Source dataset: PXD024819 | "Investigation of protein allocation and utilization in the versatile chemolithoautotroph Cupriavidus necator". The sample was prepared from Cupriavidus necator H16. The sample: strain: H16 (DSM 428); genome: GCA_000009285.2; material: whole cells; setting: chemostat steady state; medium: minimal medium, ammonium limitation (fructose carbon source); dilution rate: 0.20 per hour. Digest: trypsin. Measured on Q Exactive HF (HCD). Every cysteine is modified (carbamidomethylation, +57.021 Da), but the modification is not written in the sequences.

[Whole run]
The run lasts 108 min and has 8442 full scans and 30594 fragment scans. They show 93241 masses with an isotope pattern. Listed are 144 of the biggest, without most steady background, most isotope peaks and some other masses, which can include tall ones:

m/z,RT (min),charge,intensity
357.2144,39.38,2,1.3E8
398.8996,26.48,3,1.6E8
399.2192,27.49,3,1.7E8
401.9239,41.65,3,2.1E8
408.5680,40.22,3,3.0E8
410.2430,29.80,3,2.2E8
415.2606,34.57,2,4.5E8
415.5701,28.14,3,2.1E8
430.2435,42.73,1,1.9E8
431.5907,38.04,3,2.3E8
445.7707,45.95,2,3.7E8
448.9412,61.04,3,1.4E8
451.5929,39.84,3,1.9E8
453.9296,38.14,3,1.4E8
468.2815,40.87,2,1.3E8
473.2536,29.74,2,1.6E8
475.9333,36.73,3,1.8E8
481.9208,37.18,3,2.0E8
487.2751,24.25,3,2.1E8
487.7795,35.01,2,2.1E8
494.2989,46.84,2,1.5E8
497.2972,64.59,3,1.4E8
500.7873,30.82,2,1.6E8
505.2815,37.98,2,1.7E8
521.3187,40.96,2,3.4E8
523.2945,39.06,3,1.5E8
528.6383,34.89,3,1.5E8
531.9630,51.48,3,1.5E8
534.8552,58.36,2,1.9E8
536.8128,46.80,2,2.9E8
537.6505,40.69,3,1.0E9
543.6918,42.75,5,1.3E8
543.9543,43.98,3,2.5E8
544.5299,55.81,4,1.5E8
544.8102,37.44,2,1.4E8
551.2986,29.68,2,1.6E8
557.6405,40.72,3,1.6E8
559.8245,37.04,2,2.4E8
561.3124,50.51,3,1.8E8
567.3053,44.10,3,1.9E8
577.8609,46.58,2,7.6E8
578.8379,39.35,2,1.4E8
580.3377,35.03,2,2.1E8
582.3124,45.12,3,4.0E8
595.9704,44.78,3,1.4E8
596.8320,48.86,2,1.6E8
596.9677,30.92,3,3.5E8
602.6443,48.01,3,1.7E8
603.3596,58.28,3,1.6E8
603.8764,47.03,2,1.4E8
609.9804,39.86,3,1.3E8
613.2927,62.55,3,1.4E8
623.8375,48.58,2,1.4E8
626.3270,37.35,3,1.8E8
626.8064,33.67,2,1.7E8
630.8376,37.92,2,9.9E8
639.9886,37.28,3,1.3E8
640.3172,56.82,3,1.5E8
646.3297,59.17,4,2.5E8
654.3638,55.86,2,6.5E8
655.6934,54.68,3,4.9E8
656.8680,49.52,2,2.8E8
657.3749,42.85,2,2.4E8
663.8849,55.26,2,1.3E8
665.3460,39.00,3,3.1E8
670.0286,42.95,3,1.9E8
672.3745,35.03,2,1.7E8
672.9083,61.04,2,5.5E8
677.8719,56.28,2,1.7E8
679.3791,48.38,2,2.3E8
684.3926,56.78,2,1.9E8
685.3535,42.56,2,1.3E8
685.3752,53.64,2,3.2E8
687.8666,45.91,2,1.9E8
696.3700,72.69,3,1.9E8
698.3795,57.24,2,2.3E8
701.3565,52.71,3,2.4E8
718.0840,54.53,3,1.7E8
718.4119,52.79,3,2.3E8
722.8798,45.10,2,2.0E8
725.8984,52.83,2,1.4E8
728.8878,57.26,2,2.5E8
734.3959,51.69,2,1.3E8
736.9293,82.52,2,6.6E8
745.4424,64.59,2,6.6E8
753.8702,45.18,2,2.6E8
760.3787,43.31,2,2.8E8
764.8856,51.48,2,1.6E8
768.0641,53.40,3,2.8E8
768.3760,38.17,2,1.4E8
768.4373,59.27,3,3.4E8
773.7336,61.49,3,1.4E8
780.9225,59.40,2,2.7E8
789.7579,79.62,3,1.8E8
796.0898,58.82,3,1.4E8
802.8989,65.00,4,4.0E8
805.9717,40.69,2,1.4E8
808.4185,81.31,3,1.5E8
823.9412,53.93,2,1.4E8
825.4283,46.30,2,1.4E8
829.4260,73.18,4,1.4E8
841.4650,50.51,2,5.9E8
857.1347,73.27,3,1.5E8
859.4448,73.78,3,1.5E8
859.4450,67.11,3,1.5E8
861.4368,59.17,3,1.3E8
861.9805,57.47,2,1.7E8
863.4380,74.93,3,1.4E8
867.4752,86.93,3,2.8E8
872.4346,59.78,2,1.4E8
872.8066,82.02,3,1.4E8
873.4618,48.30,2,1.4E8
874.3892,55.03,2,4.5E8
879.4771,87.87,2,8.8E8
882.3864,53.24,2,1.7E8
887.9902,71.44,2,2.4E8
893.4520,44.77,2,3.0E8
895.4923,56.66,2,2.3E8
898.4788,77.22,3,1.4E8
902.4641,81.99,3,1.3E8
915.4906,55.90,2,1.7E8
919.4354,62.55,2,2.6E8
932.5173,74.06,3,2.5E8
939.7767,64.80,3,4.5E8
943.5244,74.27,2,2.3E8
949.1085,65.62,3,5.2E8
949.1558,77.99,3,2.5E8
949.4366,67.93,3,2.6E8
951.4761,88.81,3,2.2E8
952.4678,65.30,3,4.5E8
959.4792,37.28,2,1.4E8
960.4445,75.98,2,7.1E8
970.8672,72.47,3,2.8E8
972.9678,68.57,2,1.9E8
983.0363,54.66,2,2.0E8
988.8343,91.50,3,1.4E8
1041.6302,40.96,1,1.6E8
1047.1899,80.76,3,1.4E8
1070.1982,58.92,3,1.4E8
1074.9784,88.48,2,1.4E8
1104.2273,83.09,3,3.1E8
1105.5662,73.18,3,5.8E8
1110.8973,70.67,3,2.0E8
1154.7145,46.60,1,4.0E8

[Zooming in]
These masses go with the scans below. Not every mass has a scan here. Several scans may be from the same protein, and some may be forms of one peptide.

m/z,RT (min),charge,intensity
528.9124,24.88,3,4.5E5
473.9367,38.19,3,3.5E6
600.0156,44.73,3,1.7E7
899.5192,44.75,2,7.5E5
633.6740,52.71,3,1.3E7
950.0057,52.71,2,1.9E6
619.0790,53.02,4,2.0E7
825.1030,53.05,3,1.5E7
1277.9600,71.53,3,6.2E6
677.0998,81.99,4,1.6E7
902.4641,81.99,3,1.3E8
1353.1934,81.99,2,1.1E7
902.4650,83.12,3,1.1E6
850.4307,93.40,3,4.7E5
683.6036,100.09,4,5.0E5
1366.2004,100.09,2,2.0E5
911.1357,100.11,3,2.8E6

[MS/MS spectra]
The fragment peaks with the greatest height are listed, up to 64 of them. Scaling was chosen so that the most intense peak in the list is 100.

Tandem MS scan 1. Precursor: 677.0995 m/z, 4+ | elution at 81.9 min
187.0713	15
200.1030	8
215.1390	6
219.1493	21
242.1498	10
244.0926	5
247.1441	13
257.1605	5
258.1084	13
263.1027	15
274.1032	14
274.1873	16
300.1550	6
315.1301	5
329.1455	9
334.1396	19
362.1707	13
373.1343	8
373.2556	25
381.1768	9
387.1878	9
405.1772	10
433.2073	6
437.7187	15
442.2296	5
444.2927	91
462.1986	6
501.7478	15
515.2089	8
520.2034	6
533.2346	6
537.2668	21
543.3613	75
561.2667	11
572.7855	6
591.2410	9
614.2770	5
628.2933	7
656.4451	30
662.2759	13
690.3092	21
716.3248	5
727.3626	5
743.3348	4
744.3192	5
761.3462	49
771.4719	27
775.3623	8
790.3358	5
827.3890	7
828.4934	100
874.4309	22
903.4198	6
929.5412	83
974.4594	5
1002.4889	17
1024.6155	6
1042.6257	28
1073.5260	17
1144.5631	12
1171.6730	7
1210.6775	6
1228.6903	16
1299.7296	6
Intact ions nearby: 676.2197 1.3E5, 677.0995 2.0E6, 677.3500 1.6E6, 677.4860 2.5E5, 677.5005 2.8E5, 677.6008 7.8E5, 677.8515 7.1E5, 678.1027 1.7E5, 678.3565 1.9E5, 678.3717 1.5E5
Fragment matches: 828.4934: y8, 444.2927: y4, 929.5412: y9, 543.3613: y5, 761.3462: b7, 656.4451: y6, 1042.6257: y10, 771.4719: y7, 373.2556: y3, 874.4309: b8, 690.3092: b6, 219.1493: a2, 334.1396: internal-FDA, 1002.4889: b9, 1073.5260: b10, 1228.6903: y12, 274.1873: y2, 263.1027: internal-FD, 187.0713: internal-DA, 274.1032: internal-TGD, 258.1084: internal-QE, 247.1441: b2, 362.1707: b3, 1144.5631: b11, 561.2667: b5, 405.1772: internal-AAFD, 242.1498: internal-LQ, 329.1455: internal-AQE, 387.1878: internal-LTGD, 200.1030: internal-AQ, 373.1343: internal-DAGE, 1171.6730: y11, 215.1390: internal-LT, 300.1550: internal-GEL, 1299.7296: y13, 1210.6775: y12-18, 462.1986: internal-FDAQ, 1024.6155: y10-18, 433.2073: b4, 315.1301: internal-DAQ, 257.1605: y2-17, 244.0926: internal-DAG, 744.3192: b7-17, 442.2296: internal-QEAL, 743.3348: b7-18
Assignment: VFDAQEALQAAFDAGELTGDLVAVVR
Probability correct: 99%

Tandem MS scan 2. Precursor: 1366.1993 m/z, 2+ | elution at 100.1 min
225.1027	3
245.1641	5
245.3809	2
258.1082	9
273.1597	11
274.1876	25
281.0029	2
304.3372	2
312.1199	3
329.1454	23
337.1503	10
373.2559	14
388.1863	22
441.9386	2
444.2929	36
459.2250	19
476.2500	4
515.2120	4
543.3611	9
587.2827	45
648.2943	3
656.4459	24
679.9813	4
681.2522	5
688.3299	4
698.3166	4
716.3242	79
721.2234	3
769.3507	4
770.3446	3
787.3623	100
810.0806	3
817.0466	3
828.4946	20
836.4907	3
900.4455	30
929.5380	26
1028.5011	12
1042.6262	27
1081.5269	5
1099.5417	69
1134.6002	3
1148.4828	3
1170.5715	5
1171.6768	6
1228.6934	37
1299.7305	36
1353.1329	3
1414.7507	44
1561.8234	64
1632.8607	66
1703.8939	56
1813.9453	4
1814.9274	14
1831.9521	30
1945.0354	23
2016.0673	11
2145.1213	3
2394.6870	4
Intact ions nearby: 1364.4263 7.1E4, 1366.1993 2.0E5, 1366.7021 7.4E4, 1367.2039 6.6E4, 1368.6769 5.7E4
Against scan 1, the neutral mass is about 26.02 Da heavier. Recurring here: scan 1's y5, y6, y8, y9, y10, y11, y12 and y13. Moved by the same mass: scan 1's b2 to 273.1597, b3 to 388.1863, b4 to 459.2250, b5 to 587.2827, b6 to 716.3242.
Fragment matches: 787.3623: b7, 716.3242: b6, 1099.5417: b10, 1632.8607: y16, 1561.8234: y15, 1703.8939: y17, 587.2827: b5, 1414.7507: y14, 1228.6934: y12, 444.2929: y4, 1299.7305: y13, 900.4455: b8, 1831.9521: y18, 1042.6262: y10, 929.5380: y9, 274.1876: y2, 656.4459: y6, 1945.0354: y19, 329.1454: internal-AQE, 388.1863: b3, 828.4946: y8, 459.2250: b4, 1814.9274: y18-17, 373.2559: y3, 1028.5011: b9, 273.1597: b2, 2016.0673: y20, 258.1082: internal-QE, 543.3611: y5, 1171.6768: y11, 1170.5715: b11, 1081.5269: b10-18, 245.1641: a2, 769.3507: b7-18, 688.3299: a6, 698.3166: b6-18, 1813.9453: y18-18, 2145.1213: y21
Assignment: [Delta:H(2)C(2)]-VFDAQEALQAAFDAGELTGDLVAVVR
Probability correct: 90%

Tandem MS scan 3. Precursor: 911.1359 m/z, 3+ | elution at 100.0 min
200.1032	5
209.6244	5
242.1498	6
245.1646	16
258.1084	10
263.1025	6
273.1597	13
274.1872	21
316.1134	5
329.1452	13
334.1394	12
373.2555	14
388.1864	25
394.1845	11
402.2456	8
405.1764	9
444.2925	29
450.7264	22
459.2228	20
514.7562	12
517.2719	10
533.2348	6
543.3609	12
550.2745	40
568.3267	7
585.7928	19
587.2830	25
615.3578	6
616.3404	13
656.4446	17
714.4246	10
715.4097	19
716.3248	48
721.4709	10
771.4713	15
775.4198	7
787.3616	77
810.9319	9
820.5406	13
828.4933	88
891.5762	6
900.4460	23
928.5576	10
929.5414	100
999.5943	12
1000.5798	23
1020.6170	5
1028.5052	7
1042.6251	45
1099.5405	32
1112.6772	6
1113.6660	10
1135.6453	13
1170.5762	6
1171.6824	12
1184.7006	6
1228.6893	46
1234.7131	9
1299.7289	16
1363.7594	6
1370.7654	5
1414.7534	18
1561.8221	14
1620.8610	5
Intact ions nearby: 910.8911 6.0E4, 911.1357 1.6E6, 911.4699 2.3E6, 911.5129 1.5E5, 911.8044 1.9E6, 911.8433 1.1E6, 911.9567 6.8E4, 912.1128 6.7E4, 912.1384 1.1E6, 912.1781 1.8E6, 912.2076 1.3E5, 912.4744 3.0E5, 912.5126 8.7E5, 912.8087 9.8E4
Same neutral mass as scan 2, in a different charge state and at about the same time. Recurring here: that scan's y6, y8, y9, y10, y12, y13, y14 and y15.
Fragment matches: 929.5414: y9, 828.4933: y8, 787.3616: b7, 716.3248: b6, 1228.6893: y12, 1042.6251: y10, 1099.5405: b10, 444.2925: y4, 587.2830: b5, 388.1864: b3, 900.4460: b8, 274.1872: y2, 459.2228: b4, 1414.7534: y14, 656.4446: y6, 1299.7289: y13, 245.1646: a2, 771.4713: y7, 1561.8221: y15, 373.2555: y3, 329.1452: internal-AQE, 273.1597: b2, 334.1394: internal-FDA, 543.3609: y5, 258.1084: internal-QE, 405.1764: internal-AAFD, 1028.5052: b9, 1170.5762: b11, 263.1025: internal-FD, 242.1498: internal-LQ, 200.1032: internal-AQ
Assignment: [Delta:H(2)C(2)]-VFDAQEALQAAFDAGELTGDLVAVVR
Probability correct: 80%

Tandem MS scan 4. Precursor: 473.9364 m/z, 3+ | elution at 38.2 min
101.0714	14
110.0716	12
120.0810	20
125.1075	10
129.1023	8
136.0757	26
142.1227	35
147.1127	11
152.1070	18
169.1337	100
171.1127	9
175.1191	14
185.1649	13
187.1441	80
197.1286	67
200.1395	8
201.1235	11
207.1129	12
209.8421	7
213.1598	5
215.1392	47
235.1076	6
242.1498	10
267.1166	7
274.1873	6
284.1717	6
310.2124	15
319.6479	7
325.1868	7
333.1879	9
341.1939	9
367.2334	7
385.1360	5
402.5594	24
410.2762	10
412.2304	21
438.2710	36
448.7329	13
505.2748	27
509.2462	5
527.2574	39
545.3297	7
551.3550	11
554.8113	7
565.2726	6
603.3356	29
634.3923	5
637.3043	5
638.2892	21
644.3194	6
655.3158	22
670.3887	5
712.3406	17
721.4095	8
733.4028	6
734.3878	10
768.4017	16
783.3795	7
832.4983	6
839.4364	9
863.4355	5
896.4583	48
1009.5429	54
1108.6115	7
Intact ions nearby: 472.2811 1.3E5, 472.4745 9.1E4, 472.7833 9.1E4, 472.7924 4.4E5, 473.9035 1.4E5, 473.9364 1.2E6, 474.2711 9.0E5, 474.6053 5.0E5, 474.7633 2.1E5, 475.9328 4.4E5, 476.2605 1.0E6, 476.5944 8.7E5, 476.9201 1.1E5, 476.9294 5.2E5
Fragment matches: 187.1441: a2, 197.1286: b2-18, 1009.5429: y10, 896.4583: y9, 215.1392: b2, 527.2574: y5, 438.2710: internal-PVLGA, 603.3356: y12^2, 505.2748: y10^2, 402.5594: y12^3, 655.3158: y6, 412.2304: y4, 638.2892: y6-17, 768.4017: y7, 310.2124: internal-PVL, 101.0714: immonium Q, 185.1649: internal-VL-28, 448.7329: y9^2, 110.0716: immonium H, 147.1127: y1, 551.3550: internal-PVLGAL, 242.1498: internal-LQ, 839.4364: y8, 171.1127: internal-LG, 341.1939: y3, 129.1023: y1-18, 1108.6115: y11, 319.6479: y6-17^2, 367.2334: internal-PVLG, 554.8113: y11^2, 284.1717: y2, 637.3043: y6-18, 509.2462: y5-18, 634.3923: b7-18, 213.1598: internal-VL
Assignment: LTPVLGALQDAGHK
Probability correct: 99%

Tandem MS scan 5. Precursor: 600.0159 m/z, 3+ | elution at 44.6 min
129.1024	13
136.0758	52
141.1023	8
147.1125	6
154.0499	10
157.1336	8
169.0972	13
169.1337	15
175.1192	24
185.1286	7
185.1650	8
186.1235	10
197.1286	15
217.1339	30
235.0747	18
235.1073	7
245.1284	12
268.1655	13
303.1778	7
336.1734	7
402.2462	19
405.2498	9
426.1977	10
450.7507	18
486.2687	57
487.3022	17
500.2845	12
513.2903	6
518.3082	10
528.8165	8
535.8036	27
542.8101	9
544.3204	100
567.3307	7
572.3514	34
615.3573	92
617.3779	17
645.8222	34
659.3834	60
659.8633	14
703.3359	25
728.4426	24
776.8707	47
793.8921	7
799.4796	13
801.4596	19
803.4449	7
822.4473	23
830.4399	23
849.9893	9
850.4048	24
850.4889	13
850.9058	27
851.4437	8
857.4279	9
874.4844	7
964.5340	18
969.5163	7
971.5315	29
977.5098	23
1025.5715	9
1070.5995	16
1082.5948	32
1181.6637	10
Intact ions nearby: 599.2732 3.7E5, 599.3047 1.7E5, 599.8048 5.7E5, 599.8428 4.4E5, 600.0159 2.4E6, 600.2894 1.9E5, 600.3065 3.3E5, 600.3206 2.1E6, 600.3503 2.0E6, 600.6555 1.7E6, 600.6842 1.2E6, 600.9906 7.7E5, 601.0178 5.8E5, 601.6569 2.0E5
Fragment matches: 544.3204: y6, 615.3573: y7, 1082.5948: y12, 535.8036: b11^2, 175.1192: y1, 728.4426: y8, 801.4596: y17^2, 617.3779: b6, 487.3022: y5, 1070.5995: b11, 169.1337: a2, 197.1286: b2, 659.8633: y14^2, 268.1655: b3, 850.4889: y18^2+i, 799.4796: y9, 500.2845: b10^2, 1181.6637: y13, 518.3082: internal-PAVIH, 849.9893: y18^2, 1025.5715: y11, 513.2903: y11^2
Assignment: VPAVIHVGPEALAGGALAR
Probability correct: 99%

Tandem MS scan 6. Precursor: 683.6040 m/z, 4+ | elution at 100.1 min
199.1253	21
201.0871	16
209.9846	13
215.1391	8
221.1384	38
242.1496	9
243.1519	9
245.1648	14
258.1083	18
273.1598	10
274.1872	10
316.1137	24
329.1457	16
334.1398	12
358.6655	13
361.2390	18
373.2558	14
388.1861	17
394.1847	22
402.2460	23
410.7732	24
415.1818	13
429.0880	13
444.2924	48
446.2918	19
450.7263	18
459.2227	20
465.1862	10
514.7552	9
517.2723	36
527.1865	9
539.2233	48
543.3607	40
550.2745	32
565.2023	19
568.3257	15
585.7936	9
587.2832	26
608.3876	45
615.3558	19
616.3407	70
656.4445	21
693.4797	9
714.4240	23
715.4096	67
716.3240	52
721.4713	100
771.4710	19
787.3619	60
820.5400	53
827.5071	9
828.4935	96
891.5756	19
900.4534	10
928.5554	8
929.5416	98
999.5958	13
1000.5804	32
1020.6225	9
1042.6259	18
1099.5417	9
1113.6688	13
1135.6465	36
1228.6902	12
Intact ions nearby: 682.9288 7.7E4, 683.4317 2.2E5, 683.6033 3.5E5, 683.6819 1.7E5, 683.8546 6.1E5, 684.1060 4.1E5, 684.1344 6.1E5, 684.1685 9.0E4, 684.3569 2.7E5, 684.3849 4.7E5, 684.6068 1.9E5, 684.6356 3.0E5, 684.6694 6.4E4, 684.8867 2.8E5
The same neutral mass as scan 2, in a different charge state and at about the same time. Shared peaks include that scan's y3, y4, y5, y6, y8, y9, y10 and y12.
Fragment matches: 929.5416: y9, 828.4935: y8, 787.3619: b7, 716.3240: b6, 444.2924: y4, 543.3607: y5, 587.2832: b5, 656.4445: y6, 459.2227: b4, 771.4710: y7, 1042.6259: y10, 258.1083: internal-AGE, 388.1861: b3, 329.1457: internal-AQE, 373.2558: y3, 245.1648: a2, 334.1398: internal-FDA, 1228.6902: y12, 274.1872: y2, 273.1598: b2, 900.4534: b8, 1099.5417: b10
Assignment: [Delta:H(2)C(2)]-VFDAQEALQAAFDAGELTGDLVAVVR
Probability correct: 75%

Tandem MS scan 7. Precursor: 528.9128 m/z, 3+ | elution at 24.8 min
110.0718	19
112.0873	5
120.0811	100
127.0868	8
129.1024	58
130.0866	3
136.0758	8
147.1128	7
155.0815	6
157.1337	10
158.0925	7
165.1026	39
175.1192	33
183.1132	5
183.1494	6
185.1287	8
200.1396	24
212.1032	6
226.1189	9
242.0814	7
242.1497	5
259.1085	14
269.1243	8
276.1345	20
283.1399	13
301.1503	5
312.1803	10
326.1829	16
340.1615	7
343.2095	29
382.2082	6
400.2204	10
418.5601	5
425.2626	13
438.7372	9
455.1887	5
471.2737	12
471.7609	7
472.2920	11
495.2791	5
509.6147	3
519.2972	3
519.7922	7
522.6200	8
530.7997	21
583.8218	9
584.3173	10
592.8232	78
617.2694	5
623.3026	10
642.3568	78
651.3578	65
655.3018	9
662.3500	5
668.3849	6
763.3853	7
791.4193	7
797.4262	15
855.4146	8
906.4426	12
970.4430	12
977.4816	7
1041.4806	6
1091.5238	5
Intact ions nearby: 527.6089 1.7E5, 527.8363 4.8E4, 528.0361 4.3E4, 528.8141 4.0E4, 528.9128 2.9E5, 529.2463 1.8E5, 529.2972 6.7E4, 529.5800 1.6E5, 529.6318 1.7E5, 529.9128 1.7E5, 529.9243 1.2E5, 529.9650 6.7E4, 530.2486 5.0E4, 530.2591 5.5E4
Fragment matches: 120.0811: immonium F, 651.3578: y5, 175.1192: y1, 276.1345: b2, 110.0718: immonium H, 326.1829: y5^2, 259.1085: b2-17, 283.1399: internal-QGP, 425.2626: y3, 906.4426: y8-64, 970.4430: y8, 312.1803: y2, 623.3026: y12-64^2, 655.3018: y12^2, 855.4146: y7, 269.1243: internal-GPN, 791.4193: y7-64, 340.1615: internal-GPNA, 158.0925: y1-17, 977.4816: y9-64, 1041.4806: y9, 1091.5238: y10-64, 455.1887: internal-PNAN[Deamidated]G, 112.0873: immonium R-17
Assignment: FQGPNAN[Deamidated]GM[Oxidation]PELHR
Probability correct: 99%

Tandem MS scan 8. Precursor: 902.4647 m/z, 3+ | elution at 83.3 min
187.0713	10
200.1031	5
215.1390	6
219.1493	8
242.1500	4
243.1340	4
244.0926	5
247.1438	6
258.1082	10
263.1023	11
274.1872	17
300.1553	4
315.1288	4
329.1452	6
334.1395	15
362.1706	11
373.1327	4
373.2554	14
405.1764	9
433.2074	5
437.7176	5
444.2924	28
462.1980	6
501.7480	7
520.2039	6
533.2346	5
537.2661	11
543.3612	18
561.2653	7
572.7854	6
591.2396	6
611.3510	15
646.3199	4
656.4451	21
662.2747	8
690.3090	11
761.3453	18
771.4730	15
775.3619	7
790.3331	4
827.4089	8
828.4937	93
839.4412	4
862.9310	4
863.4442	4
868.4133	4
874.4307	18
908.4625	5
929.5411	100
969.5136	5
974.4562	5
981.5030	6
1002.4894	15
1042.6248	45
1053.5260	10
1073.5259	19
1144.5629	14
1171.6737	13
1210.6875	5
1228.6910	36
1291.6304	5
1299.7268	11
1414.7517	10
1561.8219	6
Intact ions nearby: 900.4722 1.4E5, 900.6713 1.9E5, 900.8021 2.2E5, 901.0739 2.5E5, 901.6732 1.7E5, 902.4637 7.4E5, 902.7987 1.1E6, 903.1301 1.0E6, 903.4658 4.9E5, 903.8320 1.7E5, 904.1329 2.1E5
The same neutral mass as scan 1, at another charge. Shared peaks include scan 1's y6, y7, y8, y9, y10, y11, y12 and y13.
Fragment matches: 929.5411: y9, 828.4937: y8, 1042.6248: y10, 1228.6910: y12, 444.2924: y4, 656.4451: y6, 1073.5259: b10, 761.3453: b7, 543.3612: y5, 874.4307: b8, 274.1872: y2, 334.1395: internal-FDA, 771.4730: y7, 1002.4894: b9, 1144.5629: b11, 373.2554: y3, 1171.6737: y11, 690.3090: b6, 263.1023: internal-FD, 362.1706: b3, 1299.7268: y13, 1414.7517: y14, 258.1082: internal-QE, 187.0713: internal-DA, 405.1764: internal-AAFD, 219.1493: a2, 561.2653: b5, 215.1390: internal-LT, 1561.8219: y15, 329.1452: internal-AQE, 462.1980: internal-FDAQ, 247.1438: b2, 200.1031: internal-AQ, 433.2074: b4, 1210.6875: y12-18, 244.0926: internal-DAG, 1291.6304: b12, 300.1553: internal-GEL, 373.1327: internal-DAGE, 315.1288: internal-DAQ, 243.1340: internal-EL, 242.1500: internal-LQ
Assignment: VFDAQEALQAAFDAGELTGDLVAVVR
Probability correct: 99%

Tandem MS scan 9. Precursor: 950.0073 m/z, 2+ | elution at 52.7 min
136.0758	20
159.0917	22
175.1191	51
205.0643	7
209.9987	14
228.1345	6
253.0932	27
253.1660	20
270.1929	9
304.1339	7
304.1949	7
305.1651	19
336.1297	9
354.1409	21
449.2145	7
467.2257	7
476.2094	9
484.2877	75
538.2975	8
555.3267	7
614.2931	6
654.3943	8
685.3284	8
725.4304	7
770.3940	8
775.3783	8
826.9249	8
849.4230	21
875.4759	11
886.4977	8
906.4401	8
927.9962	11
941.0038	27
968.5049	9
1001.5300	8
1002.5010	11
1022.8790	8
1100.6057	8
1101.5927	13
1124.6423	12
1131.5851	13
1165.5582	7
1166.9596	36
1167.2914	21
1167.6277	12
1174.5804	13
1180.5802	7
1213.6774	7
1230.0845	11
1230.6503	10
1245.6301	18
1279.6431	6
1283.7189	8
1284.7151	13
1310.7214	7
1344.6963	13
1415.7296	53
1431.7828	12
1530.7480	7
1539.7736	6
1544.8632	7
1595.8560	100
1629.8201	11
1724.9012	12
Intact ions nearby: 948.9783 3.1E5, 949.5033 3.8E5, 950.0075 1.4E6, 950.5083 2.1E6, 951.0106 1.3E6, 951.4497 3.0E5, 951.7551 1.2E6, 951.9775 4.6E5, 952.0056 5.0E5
Fragment matches: 1595.8560: b15, 484.2877: b4, 1415.7296: y13, 175.1191: y1, 941.0038: precursor-18^2, 159.0917: immonium W, 253.1660: b2-17, 1245.6301: y11, 1174.5804: y10, 1344.6963: y12, 1724.9012: b16, 1124.6423: b11, 1629.8201: y15, 476.2094: y4, 270.1929: b2, 538.2975: b5-17, 775.3783: y6, 654.3943: b6, 555.3267: b5, 1530.7480: y14, 1310.7214: b12, 725.4304: b7, 228.1345: internal-VAG
Assignment: IRVDAVAGTLQWLGDER
Probability correct: 99%
Apparently also in the isolation window: DHTLFALVDGHVQFAVK, 2+, precursor 949.00. Ions: 253.0932: b2, 354.1409: b3, 467.2257: b4, 614.2931: b5, 685.3284: b6, 1283.7189: y12

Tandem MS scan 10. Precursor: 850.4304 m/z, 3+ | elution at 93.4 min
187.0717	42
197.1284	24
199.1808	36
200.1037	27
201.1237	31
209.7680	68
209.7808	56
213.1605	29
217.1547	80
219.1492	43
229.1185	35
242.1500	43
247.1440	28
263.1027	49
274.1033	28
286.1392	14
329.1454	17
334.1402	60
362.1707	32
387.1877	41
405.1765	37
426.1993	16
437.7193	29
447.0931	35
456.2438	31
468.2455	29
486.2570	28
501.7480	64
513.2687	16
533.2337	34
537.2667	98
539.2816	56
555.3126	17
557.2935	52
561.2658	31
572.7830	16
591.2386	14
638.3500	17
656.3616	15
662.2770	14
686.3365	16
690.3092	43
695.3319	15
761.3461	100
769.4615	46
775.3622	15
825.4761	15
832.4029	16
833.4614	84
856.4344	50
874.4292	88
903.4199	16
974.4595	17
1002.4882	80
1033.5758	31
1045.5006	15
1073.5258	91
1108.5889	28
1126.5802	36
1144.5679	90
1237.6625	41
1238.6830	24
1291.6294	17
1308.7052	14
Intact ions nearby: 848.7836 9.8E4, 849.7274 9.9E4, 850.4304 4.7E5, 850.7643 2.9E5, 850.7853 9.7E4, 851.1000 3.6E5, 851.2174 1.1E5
Relative to scan 1, the neutral mass is about 156.10 Da lighter. The peaks in common include scan 1's b3, b5, b6, b7, b8, b9, b10 and b11. Shifted by that mass: scan 1's y3 to 217.1547 (y2 here).
Fragment matches: 761.3461: b7, 1073.5258: b10, 1144.5679: b11, 874.4292: b8, 1002.4882: b9, 217.1547: y2, 334.1402: internal-FDA, 219.1492: a2, 690.3092: b6, 387.1877: internal-LTGD, 405.1765: internal-AAFD, 362.1707: b3, 561.2658: b5, 274.1033: internal-TGD, 247.1440: b2, 329.1454: internal-AQE, 1291.6294: b12, 286.1392: internal-GDL
Assignment: VFDAQEALQAAFDAGELTGDLVAVV
Probability correct: 90%

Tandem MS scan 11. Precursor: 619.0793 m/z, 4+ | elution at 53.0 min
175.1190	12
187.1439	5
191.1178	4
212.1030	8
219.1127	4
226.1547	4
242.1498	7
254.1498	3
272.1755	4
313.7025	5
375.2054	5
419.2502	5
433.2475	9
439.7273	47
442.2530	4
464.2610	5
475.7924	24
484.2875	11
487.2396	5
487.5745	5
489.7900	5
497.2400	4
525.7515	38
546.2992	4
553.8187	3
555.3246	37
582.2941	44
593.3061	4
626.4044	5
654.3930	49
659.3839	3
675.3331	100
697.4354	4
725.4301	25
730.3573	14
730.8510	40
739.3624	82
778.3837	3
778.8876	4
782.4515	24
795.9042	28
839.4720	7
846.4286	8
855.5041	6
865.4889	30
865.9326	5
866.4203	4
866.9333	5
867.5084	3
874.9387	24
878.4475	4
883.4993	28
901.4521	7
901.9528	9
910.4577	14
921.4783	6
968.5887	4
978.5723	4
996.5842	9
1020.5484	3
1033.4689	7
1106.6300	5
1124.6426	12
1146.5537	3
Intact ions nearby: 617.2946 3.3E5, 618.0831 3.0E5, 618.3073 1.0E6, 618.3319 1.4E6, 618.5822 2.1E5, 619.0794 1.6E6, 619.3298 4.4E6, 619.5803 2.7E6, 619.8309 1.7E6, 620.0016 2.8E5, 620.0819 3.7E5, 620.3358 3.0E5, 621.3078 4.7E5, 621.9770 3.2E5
Compared with scan 9, this peptide measures about 574.29 Da heavier. Shared peaks include that scan's b4, b5, b6, b7, b11 and y1.
Fragment matches: 675.3331: y11^2, 739.3624: y12^2, 654.3930: b6, 439.7273: y7^2, 582.2941: y10^2, 730.8510: y12-17^2, 525.7515: y9^2, 555.3246: b5, 865.4889: b9-18, 795.9042: y13^2, 883.4993: b9, 725.4301: b7, 874.9387: y15^2, 782.4515: b8, 910.4577: y16^2, 730.3573: y12-18^2, 1124.6426: b11, 175.1190: y1, 484.2875: b4, 901.9528: y16-17^2, 433.2475: b9-18^2, 996.5842: b10, 846.4286: y14^2, 901.4521: y16-18^2, 1033.4689: y9-17, 242.1498: internal-LQ, 855.5041: a9, 865.9326: y15-18^2, 464.2610: y4, 1106.6300: b11-18, 489.7900: b10-18^2, 375.2054: y6^2, 978.5723: b10-18, 968.5887: a10, 697.4354: a7, 593.3061: y5, 442.2530: b9^2, 878.4475: y7, 866.4203: y15-17^2, 497.2400: y8^2, 553.8187: b11-18^2, 1146.5537: y10-17
Assignment: IRVDAVAGTLQWLGDEREFAAR
Probability correct: 99%
Apparently also in the isolation window: AFVDFLAATQR, 2+, precursor 619.83. Ions: 219.1127: b2, 546.2992: y5, 659.3839: y6, 921.4783: y8, 1020.5484: y9

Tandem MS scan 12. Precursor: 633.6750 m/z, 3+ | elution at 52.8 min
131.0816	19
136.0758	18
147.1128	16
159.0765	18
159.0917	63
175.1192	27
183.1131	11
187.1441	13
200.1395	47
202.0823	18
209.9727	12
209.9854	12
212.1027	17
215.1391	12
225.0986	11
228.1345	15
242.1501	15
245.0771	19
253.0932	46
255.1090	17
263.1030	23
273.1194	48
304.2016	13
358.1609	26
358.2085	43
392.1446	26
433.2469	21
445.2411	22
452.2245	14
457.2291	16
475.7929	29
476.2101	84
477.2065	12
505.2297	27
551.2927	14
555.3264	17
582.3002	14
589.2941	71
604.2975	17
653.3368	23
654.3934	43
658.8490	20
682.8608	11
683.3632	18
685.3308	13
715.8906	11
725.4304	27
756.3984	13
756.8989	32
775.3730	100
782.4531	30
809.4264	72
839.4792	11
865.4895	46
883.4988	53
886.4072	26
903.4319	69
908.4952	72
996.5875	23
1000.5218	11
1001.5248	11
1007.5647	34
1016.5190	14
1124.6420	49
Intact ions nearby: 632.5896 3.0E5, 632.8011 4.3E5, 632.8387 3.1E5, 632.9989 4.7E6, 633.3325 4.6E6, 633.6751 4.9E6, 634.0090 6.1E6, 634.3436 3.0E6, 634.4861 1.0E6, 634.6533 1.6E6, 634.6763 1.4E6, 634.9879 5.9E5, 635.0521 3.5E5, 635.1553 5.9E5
Same neutral mass as scan 9, at another charge and at about the same time. Recurring here: that scan's b5, b6, b7, b11, y1, y4 and y6.
Fragment matches: 775.3730: y6, 476.2101: y4, 589.2941: y5, 903.4319: y7, 159.0917: immonium W, 883.4988: b9, 1124.6420: b11, 865.4895: b9-18, 654.3934: b6, 782.4531: b8, 175.1192: y1, 725.4304: b7, 886.4072: y7-17, 996.5875: b10, 433.2469: b9-18^2, 131.0816: internal-GT-28, 245.0771: internal-DE, 159.0765: internal-GT, 555.3264: b5, 228.1345: internal-VAG, 242.1501: internal-LQ, 1016.5190: y8, 452.2245: y7^2, 187.1441: internal-TL-28, 215.1391: internal-TL
Assignment: IRVDAVAGTLQWLGDER
Probability correct: 99%

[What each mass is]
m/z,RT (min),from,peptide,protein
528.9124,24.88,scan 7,FQGPNAN[Deamidated]GM[Oxidation]PELHR,edd1
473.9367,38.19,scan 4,LTPVLGALQDAGHK,edd1
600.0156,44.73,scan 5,VPAVIHVGPEALAGGALAR,edd1
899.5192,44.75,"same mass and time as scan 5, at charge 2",VPAVIHVGPEALAGGALAR,edd1
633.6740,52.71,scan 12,IRVDAVAGTLQWLGDER,edd1
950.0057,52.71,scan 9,IRVDAVAGTLQWLGDER,edd1
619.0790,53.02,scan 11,IRVDAVAGTLQWLGDEREFAAR,edd1
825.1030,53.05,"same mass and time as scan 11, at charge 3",IRVDAVAGTLQWLGDEREFAAR,edd1
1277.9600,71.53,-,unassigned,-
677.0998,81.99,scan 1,VFDAQEALQAAFDAGELTGDLVAVVR,edd1
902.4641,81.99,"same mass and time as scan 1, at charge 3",VFDAQEALQAAFDAGELTGDLVAVVR,edd1
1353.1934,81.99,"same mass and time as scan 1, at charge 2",VFDAQEALQAAFDAGELTGDLVAVVR,edd1
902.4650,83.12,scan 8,VFDAQEALQAAFDAGELTGDLVAVVR,edd1
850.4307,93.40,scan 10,VFDAQEALQAAFDAGELTGDLVAVV,edd1
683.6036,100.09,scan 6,[Delta:H(2)C(2)]-VFDAQEALQAAFDAGELTGDLVAVVR (uncertain),"edd1, if the peptide is right"
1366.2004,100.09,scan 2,[Delta:H(2)C(2)]-VFDAQEALQAAFDAGELTGDLVAVVR,edd1
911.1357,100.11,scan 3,[Delta:H(2)C(2)]-VFDAQEALQAAFDAGELTGDLVAVVR (uncertain),"edd1, if the peptide is right"

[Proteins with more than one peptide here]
- Scans 1, 2, 4, 5, 7, 8, 9, 10, 11 and 12: 7 peptides of Phosphogluconate dehydratase (edd1, Q0KCF2). These scans cover residues 454-507, 523-541 and 548-569 of its 631 residues. Scans 3 and 6 may belong here too.